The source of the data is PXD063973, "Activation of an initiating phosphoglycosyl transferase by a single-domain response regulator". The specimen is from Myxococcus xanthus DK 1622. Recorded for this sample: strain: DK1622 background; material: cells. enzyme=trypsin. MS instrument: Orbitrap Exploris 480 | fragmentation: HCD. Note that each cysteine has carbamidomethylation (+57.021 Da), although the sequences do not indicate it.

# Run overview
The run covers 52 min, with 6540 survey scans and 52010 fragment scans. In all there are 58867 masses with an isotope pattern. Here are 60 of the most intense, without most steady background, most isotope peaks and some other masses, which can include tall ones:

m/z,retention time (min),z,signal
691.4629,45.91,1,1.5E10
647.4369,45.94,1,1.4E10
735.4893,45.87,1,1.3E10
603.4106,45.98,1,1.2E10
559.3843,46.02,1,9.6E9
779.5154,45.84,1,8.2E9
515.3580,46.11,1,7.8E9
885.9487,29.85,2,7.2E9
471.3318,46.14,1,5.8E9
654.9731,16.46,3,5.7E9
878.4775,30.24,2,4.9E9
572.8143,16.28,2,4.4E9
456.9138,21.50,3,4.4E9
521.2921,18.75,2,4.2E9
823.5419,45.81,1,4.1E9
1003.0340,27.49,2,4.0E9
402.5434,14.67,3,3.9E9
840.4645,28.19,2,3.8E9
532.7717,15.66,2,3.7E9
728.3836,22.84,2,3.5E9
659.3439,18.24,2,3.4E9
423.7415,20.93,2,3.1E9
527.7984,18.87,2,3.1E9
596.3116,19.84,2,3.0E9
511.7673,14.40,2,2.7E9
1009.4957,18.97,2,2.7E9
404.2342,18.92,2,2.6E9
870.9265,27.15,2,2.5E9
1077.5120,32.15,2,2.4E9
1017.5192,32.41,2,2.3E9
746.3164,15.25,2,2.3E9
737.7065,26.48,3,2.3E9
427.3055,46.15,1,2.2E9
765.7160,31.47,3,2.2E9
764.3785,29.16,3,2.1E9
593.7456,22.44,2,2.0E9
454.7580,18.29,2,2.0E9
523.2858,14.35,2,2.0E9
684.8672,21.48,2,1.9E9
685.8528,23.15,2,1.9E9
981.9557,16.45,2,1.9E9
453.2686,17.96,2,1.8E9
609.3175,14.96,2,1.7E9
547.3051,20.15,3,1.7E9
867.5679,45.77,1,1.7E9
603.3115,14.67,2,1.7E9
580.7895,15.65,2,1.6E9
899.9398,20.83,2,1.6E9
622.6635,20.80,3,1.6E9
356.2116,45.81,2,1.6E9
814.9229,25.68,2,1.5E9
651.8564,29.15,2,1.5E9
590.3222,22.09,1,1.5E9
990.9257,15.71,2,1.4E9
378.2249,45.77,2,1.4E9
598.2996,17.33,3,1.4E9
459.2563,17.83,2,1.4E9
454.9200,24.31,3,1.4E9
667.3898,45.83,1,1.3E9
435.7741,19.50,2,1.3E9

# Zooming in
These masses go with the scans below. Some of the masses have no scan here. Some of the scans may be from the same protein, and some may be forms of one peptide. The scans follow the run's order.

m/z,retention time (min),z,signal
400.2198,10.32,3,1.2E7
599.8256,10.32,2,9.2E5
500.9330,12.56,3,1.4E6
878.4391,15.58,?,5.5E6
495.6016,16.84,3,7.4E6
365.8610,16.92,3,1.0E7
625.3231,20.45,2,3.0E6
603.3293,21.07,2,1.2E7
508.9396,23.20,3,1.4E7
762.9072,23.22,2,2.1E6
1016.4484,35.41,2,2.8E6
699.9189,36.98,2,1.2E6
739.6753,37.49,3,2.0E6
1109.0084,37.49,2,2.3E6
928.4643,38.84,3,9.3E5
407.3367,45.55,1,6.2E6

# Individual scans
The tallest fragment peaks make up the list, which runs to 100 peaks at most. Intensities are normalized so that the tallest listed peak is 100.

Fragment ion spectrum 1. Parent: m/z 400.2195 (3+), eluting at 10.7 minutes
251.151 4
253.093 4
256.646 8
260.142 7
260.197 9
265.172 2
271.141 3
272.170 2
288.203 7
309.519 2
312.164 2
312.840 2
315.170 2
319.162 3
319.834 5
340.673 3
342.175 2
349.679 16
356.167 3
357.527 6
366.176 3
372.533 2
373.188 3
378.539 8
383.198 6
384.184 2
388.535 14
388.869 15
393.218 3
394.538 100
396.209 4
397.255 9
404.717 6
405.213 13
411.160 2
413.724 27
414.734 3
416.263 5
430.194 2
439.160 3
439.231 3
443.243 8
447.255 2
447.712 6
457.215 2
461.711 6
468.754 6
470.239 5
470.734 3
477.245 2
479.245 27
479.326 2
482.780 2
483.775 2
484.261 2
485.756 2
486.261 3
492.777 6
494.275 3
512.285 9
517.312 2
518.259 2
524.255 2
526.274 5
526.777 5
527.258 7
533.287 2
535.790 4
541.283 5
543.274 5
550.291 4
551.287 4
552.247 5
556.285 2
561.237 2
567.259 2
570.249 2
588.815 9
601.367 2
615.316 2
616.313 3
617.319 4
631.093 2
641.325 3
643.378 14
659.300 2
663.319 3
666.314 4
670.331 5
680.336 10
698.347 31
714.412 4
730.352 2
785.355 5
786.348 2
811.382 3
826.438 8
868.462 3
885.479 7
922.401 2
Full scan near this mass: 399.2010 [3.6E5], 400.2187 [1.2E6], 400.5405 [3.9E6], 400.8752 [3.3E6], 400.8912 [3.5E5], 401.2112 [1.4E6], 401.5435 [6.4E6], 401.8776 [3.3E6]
Likeliest peptide: VDVGNAPVKGDK
Match probability: 99%
Peak labels: 319.162 y3; 447.255 y4; 643.378 y6; 714.412 y7; 414.734 y8++; 885.479 y9; 443.243 y9++; 492.777 y10++; 550.291 y11++; 526.777 b11++; 483.775 y10-H2O++; 484.261 y10-NH3++; 541.283 y11-H2O++; 518.259 b11-NH3++; 271.141 int VGN; 342.175 int VGNA
Another precursor seems to contribute: ELMKGEDHLK, 3+, precursor 400.54. Ions: 260.197 y2; 397.255 y3; 512.285 y4; 641.325 y5; 698.347 y6; 826.438 y7

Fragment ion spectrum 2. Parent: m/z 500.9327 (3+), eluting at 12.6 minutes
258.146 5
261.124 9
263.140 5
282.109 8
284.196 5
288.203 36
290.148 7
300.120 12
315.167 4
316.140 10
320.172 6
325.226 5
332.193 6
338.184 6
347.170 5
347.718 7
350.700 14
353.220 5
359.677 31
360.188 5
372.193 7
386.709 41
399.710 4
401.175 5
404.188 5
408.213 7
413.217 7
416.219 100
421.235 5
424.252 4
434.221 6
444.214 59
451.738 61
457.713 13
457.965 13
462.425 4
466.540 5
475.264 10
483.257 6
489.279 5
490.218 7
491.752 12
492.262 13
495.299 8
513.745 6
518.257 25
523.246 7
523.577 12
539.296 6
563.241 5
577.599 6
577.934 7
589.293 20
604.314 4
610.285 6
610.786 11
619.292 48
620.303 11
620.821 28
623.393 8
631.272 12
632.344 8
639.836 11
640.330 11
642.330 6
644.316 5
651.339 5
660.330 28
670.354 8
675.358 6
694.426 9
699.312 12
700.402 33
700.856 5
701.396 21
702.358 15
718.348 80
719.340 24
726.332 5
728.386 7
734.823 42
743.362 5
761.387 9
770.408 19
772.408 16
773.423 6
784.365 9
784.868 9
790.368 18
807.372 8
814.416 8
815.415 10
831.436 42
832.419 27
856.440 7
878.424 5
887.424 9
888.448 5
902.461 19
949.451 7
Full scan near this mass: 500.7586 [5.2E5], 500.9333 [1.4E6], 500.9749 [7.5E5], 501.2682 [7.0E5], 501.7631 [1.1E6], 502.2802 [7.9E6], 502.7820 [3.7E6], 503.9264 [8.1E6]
Likeliest peptide: AKPAAIAAM[Oxidation]AAGEQGK
Match probability: 99%
Peak labels: 332.193 y3; 518.257 y5; 589.293 y6; 660.330 y7; 807.372 y8; 404.188 y8++; 949.451 y10; 651.339 y14++; 623.393 b7; 694.426 b8; 347.718 b8++; 421.235 b9++; 492.262 b11++; 315.167 y3-NH3; 444.214 y4-NH3; 642.330 y7-H2O; 523.246 y11-NH3++; 483.257 b11-H2O++; 640.330 b14-H2O++

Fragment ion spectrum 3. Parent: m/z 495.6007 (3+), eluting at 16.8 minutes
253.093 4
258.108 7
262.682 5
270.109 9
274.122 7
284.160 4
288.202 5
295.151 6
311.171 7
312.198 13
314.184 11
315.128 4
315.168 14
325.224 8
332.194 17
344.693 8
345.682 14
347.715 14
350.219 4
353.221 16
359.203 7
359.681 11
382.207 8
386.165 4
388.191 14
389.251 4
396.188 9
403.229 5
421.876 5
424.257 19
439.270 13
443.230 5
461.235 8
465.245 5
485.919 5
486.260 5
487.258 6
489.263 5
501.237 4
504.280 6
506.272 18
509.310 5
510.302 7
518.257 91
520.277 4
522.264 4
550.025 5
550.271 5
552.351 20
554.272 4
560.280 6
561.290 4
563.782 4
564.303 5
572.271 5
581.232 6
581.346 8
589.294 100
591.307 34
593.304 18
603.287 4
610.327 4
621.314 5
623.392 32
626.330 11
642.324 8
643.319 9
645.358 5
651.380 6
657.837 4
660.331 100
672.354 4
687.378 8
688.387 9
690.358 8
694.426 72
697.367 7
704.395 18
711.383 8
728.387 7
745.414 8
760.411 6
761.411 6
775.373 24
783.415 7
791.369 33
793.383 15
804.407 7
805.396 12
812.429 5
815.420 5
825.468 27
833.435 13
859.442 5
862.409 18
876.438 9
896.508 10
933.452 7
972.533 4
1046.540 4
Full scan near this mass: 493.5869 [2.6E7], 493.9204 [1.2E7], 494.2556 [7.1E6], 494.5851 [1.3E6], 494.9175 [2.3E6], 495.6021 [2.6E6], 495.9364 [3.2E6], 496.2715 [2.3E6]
Compared with scan 2, the neutral mass is about 16.00 Da lighter. Shared peaks include scan 2's b7, b8, b8++, y3, y5, y6 and y7. Shifted by that mass, divided by the ion's charge: scan 2's y8 to 791.369, y8++ to 396.188, y10 to 933.452.
Likeliest peptide: AKPAAIAAMAAGEQGK
Match probability: 99%
Peak labels: 332.194 y3; 461.235 y4; 518.257 y5; 589.294 y6; 295.151 y6++; 660.331 y7; 791.369 y8; 396.188 y8++; 862.409 y9; 933.452 y10; 1046.540 y11; 439.270 b5; 552.351 b6; 623.392 b7; 312.198 b7++; 694.426 b8; 347.715 b8++; 825.468 b9; 896.508 b10; 314.184 y3-H2O; 315.168 y3-NH3; 443.230 y4-H2O; 501.237 y5-NH3; 572.271 y6-NH3; 642.324 y7-H2O; 350.219 b4-H2O; 258.108 int EQ; 274.122 int AAM; 315.128 int GEQ; 353.221 int PAAI; 386.165 int AGEQ; 424.257 int PAAIA
Another precursor seems to contribute: LVHDVGGDPSFSPR, 3+, precursor 494.92. Ions: 359.203 y3; 465.245 b4; 506.272 y4; 593.304 y5; 690.358 y6; 793.383 b8

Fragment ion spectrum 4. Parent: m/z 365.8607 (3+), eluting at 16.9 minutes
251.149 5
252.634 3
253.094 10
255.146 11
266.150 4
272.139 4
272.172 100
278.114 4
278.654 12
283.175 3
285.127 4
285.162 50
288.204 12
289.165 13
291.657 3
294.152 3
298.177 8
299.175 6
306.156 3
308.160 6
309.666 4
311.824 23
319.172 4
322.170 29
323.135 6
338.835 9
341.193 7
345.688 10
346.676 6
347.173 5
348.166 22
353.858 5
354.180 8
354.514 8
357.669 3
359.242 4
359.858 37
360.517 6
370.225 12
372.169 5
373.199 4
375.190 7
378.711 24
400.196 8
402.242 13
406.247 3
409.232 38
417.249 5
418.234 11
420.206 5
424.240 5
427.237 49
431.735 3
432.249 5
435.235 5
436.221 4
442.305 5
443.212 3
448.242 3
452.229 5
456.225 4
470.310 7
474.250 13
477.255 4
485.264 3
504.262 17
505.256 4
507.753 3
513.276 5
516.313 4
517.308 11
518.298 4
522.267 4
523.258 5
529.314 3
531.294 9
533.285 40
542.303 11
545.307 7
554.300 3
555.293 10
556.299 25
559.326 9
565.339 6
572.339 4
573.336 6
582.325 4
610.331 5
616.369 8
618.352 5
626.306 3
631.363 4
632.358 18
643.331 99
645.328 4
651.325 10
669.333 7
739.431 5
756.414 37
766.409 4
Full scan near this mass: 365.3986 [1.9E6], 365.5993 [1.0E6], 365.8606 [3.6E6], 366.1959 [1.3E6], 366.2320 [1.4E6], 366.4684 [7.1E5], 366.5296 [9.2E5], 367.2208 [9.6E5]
Likeliest peptide: QNPLSFHPR
Match probability: 99%
Peak labels: 272.172 y2; 409.232 y3; 556.299 y4; 278.654 y4++; 643.331 y5; 322.170 y5++; 756.414 y6; 378.711 y6++; 427.237 y7++; 285.162 y7+++; 255.146 y2-NH3; 626.306 y5-NH3; 418.234 y7-H2O++; 323.135 b3-NH3; 435.235 b4-H2O; 436.221 b4-NH3; 522.267 b5-H2O; 669.333 b6-H2O; 452.229 b8-H2O++; 359.858 precursor-H2O+++; 298.177 int PLS; 372.169 int SFH

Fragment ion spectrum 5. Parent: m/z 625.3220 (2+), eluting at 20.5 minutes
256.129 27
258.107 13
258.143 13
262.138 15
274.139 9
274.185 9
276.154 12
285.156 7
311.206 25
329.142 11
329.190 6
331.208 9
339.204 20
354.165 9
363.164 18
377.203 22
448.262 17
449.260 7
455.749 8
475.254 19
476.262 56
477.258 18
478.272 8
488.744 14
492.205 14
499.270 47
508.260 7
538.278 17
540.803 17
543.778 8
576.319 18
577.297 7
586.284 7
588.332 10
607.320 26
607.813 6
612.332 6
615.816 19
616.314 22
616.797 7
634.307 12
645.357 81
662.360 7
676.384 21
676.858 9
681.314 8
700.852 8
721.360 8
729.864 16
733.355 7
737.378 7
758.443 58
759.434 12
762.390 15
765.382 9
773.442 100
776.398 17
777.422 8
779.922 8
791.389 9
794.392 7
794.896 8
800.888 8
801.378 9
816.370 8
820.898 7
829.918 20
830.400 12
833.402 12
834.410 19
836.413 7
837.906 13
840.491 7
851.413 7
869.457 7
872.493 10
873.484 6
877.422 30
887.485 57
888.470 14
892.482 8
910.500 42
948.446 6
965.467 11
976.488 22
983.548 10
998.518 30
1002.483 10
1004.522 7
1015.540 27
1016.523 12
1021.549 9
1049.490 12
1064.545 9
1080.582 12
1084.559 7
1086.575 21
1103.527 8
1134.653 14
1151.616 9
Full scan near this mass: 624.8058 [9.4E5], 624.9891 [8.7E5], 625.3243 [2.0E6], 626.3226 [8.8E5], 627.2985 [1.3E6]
Likeliest peptide: YAQELGLNVDK
Match probability: 99%
Peak labels: 262.138 y2; 475.254 y4; 588.332 y5; 645.357 y6; 758.443 y7; 887.485 y8; 1015.540 y9; 1086.575 y10; 363.164 b3; 492.205 b4; 1103.527 b10; 869.457 y8-H2O; 998.518 y9-NH3; 499.270 y9-H2O++; 616.314 precursor-H2O++; 285.156 int GLN; 329.142 int AQE

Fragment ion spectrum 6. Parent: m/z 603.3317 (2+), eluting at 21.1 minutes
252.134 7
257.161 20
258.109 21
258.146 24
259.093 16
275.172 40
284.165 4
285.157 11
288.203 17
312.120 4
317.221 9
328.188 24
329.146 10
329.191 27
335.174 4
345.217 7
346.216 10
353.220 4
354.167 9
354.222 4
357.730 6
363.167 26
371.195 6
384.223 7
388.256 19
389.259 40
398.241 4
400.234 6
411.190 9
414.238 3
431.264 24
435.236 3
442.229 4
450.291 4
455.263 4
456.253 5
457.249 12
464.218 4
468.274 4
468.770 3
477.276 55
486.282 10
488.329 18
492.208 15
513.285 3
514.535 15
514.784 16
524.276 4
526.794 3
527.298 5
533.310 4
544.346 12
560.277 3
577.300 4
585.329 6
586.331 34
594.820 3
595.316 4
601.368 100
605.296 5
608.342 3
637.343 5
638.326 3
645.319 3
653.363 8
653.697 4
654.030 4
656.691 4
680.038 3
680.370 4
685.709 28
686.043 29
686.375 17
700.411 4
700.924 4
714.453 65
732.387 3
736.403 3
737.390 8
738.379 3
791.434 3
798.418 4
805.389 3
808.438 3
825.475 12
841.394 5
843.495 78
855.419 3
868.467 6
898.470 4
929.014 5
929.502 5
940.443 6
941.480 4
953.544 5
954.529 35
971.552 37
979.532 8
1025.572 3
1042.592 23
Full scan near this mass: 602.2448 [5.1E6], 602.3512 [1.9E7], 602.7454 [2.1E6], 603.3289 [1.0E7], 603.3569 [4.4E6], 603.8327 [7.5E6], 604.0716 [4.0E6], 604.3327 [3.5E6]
Likeliest peptide: YAQELGLNVAK
Match probability: 99%
Peak labels: 317.221 y3; 431.264 y4; 544.346 y5; 601.368 y6; 714.453 y7; 357.730 y7++; 843.495 y8; 971.552 y9; 486.282 y9++; 1042.592 y10; 363.167 b3; 492.208 b4; 605.296 b5; 414.238 y4-NH3; 953.544 y9-H2O; 954.529 y9-NH3; 477.276 y9-H2O++; 1025.572 y10-NH3; 513.285 y10-NH3++; 335.174 a3; 464.218 a4; 577.300 a5; 594.820 precursor-NH3++; 258.109 int QE; 285.157 int GLN; 329.146 int AQE; 371.195 int QEL; 384.223 int GLNV; 398.241 int LGLN; 442.229 int AQEL

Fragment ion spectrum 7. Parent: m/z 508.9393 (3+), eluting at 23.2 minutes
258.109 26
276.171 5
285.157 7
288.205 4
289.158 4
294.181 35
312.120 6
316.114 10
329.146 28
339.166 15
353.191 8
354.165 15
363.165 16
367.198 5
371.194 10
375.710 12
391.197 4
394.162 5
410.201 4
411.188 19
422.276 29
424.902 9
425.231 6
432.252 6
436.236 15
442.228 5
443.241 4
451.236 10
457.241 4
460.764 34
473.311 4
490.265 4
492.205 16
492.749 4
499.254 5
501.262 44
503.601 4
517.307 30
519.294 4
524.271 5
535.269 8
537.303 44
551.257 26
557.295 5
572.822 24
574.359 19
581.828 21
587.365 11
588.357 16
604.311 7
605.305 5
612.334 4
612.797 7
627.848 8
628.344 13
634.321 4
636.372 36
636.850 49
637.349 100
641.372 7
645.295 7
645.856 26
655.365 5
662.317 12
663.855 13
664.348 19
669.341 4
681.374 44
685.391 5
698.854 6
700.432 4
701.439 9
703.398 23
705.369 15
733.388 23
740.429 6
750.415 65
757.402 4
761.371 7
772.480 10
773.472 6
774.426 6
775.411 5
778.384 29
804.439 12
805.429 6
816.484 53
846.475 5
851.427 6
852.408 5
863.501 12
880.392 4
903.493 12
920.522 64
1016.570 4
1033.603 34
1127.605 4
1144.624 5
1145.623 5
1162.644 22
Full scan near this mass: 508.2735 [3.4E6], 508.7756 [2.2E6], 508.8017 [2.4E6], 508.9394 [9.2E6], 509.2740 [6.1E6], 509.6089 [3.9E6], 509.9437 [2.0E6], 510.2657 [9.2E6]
Relative to scan 5, this peptide measures about 275.17 Da heavier. Shared peaks include that scan's b3 and b4. Shifted by that mass: that scan's y2 to 537.303 (y4 here), y4 to 750.415 (y6 here), y5 to 863.501 (y7 here), y6 to 920.522 (y8 here), y7 to 1033.603 (y9 here).
Likeliest peptide: YAQELGLNVDKFK
Match probability: 99%
Peak labels: 294.181 y2; 422.276 y3; 537.303 y4; 636.372 y5; 750.415 y6; 375.710 y6++; 863.501 y7; 432.252 y7++; 920.522 y8; 460.764 y8++; 1033.603 y9; 517.307 y9++; 1162.644 y10; 581.828 y10++; 645.856 y11++; 681.374 y12++; 363.165 b3; 492.205 b4; 662.317 b6; 276.171 y2-H2O; 519.294 y4-H2O; 733.388 y6-NH3; 367.198 y6-NH3++; 846.475 y7-NH3; 903.493 y8-NH3; 1016.570 y9-NH3; 1145.623 y10-NH3; 572.822 y10-H2O++; 636.850 y11-H2O++; 637.349 y11-NH3++; 634.321 a6; 258.109 int QE; 285.157 int GLN; 329.146 int AQE; 371.194 int QEL; 391.197 int DKF; 442.228 int AQEL; 457.241 int NVDK; 490.265 int VDKF

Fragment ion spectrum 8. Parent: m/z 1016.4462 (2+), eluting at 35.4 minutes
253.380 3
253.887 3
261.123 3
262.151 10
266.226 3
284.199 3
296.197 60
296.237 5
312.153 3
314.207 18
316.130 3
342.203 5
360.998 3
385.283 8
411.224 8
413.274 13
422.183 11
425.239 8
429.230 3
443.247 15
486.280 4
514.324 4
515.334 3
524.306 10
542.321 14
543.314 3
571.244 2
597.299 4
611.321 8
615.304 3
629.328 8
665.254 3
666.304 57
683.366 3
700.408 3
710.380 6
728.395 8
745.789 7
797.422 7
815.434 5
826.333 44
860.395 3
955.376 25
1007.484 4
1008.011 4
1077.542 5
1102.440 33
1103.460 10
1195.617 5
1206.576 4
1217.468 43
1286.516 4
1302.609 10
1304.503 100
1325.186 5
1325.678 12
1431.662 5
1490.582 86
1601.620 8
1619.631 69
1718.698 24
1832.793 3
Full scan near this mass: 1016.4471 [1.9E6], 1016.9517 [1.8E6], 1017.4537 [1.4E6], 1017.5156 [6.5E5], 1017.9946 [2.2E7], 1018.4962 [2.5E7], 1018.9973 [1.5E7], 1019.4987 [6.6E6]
Likeliest peptide: VTIVEWSDFECPFCSR
Match probability: 99%
Peak labels: 262.151 y2; 422.183 y3; 666.304 y5; 826.333 y6; 955.376 y7; 1102.440 y8; 1217.468 y9; 1304.503 y10; 1490.582 y11; 745.789 y11++; 1619.631 y12; 1718.698 y13; 314.207 b3; 413.274 b4; 542.321 b5; 728.395 b6; 815.434 b7; 1077.542 b9; 1206.576 b10; 1286.516 y10-H2O; 1601.620 y12-H2O; 296.197 b3-H2O; 524.306 b5-H2O; 710.380 b6-H2O; 797.422 b7-H2O; 385.283 a4; 514.324 a5; 316.130 int EW; 342.203 int IVE; 443.247 int TIVE

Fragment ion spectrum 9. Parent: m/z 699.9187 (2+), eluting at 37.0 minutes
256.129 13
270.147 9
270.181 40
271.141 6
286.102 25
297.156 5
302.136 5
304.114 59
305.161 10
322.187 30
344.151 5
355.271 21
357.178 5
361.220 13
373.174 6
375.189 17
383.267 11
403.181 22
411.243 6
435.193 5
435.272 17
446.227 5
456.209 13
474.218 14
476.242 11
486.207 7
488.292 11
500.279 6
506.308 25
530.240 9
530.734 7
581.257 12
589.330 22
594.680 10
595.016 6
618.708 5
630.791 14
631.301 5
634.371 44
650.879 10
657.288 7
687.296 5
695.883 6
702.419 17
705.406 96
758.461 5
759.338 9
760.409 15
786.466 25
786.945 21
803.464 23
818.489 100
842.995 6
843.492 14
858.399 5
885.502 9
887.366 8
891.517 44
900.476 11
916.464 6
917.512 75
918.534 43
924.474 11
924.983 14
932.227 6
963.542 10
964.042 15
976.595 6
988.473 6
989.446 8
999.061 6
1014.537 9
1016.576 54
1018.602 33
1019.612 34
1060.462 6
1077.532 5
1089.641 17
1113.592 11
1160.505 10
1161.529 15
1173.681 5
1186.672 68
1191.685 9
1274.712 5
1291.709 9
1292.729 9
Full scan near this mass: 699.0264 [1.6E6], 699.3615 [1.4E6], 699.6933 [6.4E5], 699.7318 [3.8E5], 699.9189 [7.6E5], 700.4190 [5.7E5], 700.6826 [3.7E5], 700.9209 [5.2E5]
Likeliest peptide: LVGLVNTLLDVSR
Match probability: 99%
Peak labels: 361.220 y3; 476.242 y4; 589.330 y5; 702.419 y6; 803.464 y7; 917.512 y8; 1016.576 y9; 1186.672 y11; 270.181 b3; 383.267 b4; 900.476 y8-NH3; 500.279 y9-NH3++; 634.371 y12-H2O++; 355.271 a4; 302.136 int DVS
Another precursor seems to contribute: TSDVAGDGTTTATVLAQAIFR, 3+, precursor 699.03. Ions: 304.114 b3; 322.187 y2; 403.181 b4; 435.272 y3; 474.218 b5; 506.308 y4; 705.406 y6; 818.489 y7; 1018.602 y9; 1089.641 y10

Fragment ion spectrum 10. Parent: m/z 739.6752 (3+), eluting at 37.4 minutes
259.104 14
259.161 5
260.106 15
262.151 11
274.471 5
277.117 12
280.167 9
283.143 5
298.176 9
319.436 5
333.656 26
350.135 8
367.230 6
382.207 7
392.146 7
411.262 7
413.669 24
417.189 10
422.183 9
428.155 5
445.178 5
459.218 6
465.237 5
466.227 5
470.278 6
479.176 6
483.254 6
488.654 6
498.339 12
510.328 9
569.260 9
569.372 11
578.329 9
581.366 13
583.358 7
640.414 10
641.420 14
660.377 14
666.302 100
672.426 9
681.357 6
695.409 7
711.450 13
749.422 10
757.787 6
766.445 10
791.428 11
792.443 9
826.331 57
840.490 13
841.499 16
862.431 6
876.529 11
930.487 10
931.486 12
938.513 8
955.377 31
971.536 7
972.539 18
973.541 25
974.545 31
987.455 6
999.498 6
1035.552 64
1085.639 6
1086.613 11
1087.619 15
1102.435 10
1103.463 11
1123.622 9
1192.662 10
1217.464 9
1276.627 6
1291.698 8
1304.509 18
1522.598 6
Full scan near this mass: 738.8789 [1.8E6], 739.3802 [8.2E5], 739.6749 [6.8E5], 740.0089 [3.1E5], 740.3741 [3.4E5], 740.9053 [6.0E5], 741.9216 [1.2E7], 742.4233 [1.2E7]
Likeliest peptide: NAPVTIVAFSDFECPFCSR
Match probability: 99%
Peak labels: 262.151 y2; 422.183 y3; 569.260 y4; 666.302 y5; 333.656 y5++; 826.331 y6; 413.669 y6++; 955.377 y7; 1102.435 y8; 1217.464 y9; 1304.509 y10; 1522.598 y12; 283.143 b3; 382.207 b4; 483.254 b5; 695.409 b7; 766.445 b8; 465.237 b5-H2O; 466.227 b5-NH3; 578.329 b6-H2O; 749.422 b8-NH3; 280.167 int PVT-H2O; 298.176 int PVT; 350.135 int FSD; 392.146 int DFE; 411.262 int PVTI; 479.176 int SDFE; 510.328 int PVTIV; 581.366 int PVTIVA

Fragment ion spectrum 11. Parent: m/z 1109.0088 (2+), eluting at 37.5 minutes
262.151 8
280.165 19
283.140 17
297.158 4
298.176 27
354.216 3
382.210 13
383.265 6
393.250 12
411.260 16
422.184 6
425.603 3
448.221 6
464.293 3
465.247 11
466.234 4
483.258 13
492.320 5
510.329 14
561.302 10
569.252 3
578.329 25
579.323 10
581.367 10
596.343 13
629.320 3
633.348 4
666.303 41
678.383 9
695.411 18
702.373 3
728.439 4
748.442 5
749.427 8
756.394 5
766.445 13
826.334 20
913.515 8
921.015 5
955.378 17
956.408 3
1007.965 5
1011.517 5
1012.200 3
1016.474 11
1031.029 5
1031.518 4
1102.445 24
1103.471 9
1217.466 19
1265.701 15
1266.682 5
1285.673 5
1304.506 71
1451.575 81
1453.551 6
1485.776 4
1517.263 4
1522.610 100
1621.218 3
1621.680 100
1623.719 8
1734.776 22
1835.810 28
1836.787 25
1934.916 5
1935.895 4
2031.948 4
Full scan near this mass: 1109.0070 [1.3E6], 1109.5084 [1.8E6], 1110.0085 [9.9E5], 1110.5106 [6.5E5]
Same neutral mass as scan 10, in a different charge state and at about the same time. Shared peaks include scan 10's y4, y5, y6, y7, y8, y9, y10 and y12.
Likeliest peptide: NAPVTIVAFSDFECPFCSR
Match probability: 99%
Peak labels: 262.151 y2; 422.184 y3; 569.252 y4; 666.303 y5; 826.334 y6; 955.378 y7; 1102.445 y8; 1217.466 y9; 1304.506 y10; 1451.575 y11; 1522.610 y12; 1621.680 y13; 1734.776 y14; 1835.810 y15; 2031.948 y17; 1016.474 y17++; 283.140 b3; 382.210 b4; 483.258 b5; 596.343 b6; 695.411 b7; 766.445 b8; 913.515 b9; 1007.965 y17-NH3++; 465.247 b5-H2O; 466.234 b5-NH3; 578.329 b6-H2O; 678.383 b7-NH3; 748.442 b8-H2O; 749.427 b8-NH3; 354.216 a4; 280.165 int PVT-H2O; 298.176 int PVT; 411.260 int PVTI; 510.329 int PVTIV; 581.367 int PVTIVA

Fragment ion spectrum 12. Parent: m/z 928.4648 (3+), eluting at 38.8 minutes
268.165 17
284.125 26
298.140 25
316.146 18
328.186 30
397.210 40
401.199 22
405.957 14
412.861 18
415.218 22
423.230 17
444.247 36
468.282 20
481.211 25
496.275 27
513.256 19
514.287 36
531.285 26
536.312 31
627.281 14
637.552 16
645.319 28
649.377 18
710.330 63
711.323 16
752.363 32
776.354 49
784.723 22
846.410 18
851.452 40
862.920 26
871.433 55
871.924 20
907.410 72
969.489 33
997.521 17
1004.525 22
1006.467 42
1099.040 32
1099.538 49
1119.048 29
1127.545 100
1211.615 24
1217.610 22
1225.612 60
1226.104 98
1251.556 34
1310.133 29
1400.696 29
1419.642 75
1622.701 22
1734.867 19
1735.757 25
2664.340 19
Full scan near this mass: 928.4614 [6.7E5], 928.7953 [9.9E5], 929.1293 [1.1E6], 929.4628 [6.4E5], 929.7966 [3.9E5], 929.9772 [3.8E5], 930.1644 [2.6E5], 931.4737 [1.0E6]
Likeliest peptide: VLDSVPDPLILSDPAGGMVMMNSPAEK
Match probability: 90%
Peak labels: 444.247 y4; 531.285 y5; 645.319 y6; 776.354 y7; 907.410 y8; 1006.467 y9; 1251.556 y12; 1419.642 y14; 710.330 y14++; 328.186 b3; 415.218 b4; 514.287 b5; 397.210 b4-H2O; 496.275 b5-H2O; 284.125 int DPA; 298.140 int PAE

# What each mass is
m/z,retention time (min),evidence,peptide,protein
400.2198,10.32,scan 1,VDVGNAPVKGDK,DSBA-like thioredoxin domain protein (Q1D7G6)
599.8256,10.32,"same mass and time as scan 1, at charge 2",VDVGNAPVKGDK,DSBA-like thioredoxin domain protein (Q1D7G6)
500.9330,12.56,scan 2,AKPAAIAAM[Oxidation]AAGEQGK,DSBA-like thioredoxin domain protein (Q1D7G6)
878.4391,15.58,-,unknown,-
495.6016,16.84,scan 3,AKPAAIAAMAAGEQGK,DSBA-like thioredoxin domain protein (Q1D7G6)
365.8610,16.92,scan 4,QNPLSFHPR,DSBA-like thioredoxin domain protein (Q1D7G6)
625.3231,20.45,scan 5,YAQELGLNVDK,DSBA-like thioredoxin domain protein (Q1D7G6)
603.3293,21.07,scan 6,YAQELGLNVAK,DSBA-like thioredoxin domain protein (Q1D7G6)
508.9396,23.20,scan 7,YAQELGLNVDKFK,DSBA-like thioredoxin domain protein (Q1D7G6)
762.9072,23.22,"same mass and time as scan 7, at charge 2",YAQELGLNVDKFK,DSBA-like thioredoxin domain protein (Q1D7G6)
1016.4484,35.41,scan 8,VTIVEWSDFECPFCSR,DSBA-like thioredoxin domain protein (Q1D7G6)
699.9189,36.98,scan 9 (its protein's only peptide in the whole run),LVGLVNTLLDVSR,histidine kinase (Q1CWY7) (rests on one peptide)
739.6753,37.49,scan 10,NAPVTIVAFSDFECPFCSR,DSBA-like thioredoxin domain protein (Q1D7G6)
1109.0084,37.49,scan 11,NAPVTIVAFSDFECPFCSR,DSBA-like thioredoxin domain protein (Q1D7G6)
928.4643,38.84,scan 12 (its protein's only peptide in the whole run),VLDSVPDPLILSDPAGGMVMMNSPAEK,histidine kinase (Q1DC18) (rests on one peptide)
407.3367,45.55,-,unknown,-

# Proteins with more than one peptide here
- Scans 1, 2, 3, 4, 5, 6, 7, 8, 10 and 11: 8 peptides of DSBA-like thioredoxin domain protein (MXAN_3206, Q1D7G6). These scans cover residues 5-29, 178-193, 262-272, 375-405 and 474-486 of its 551 residues.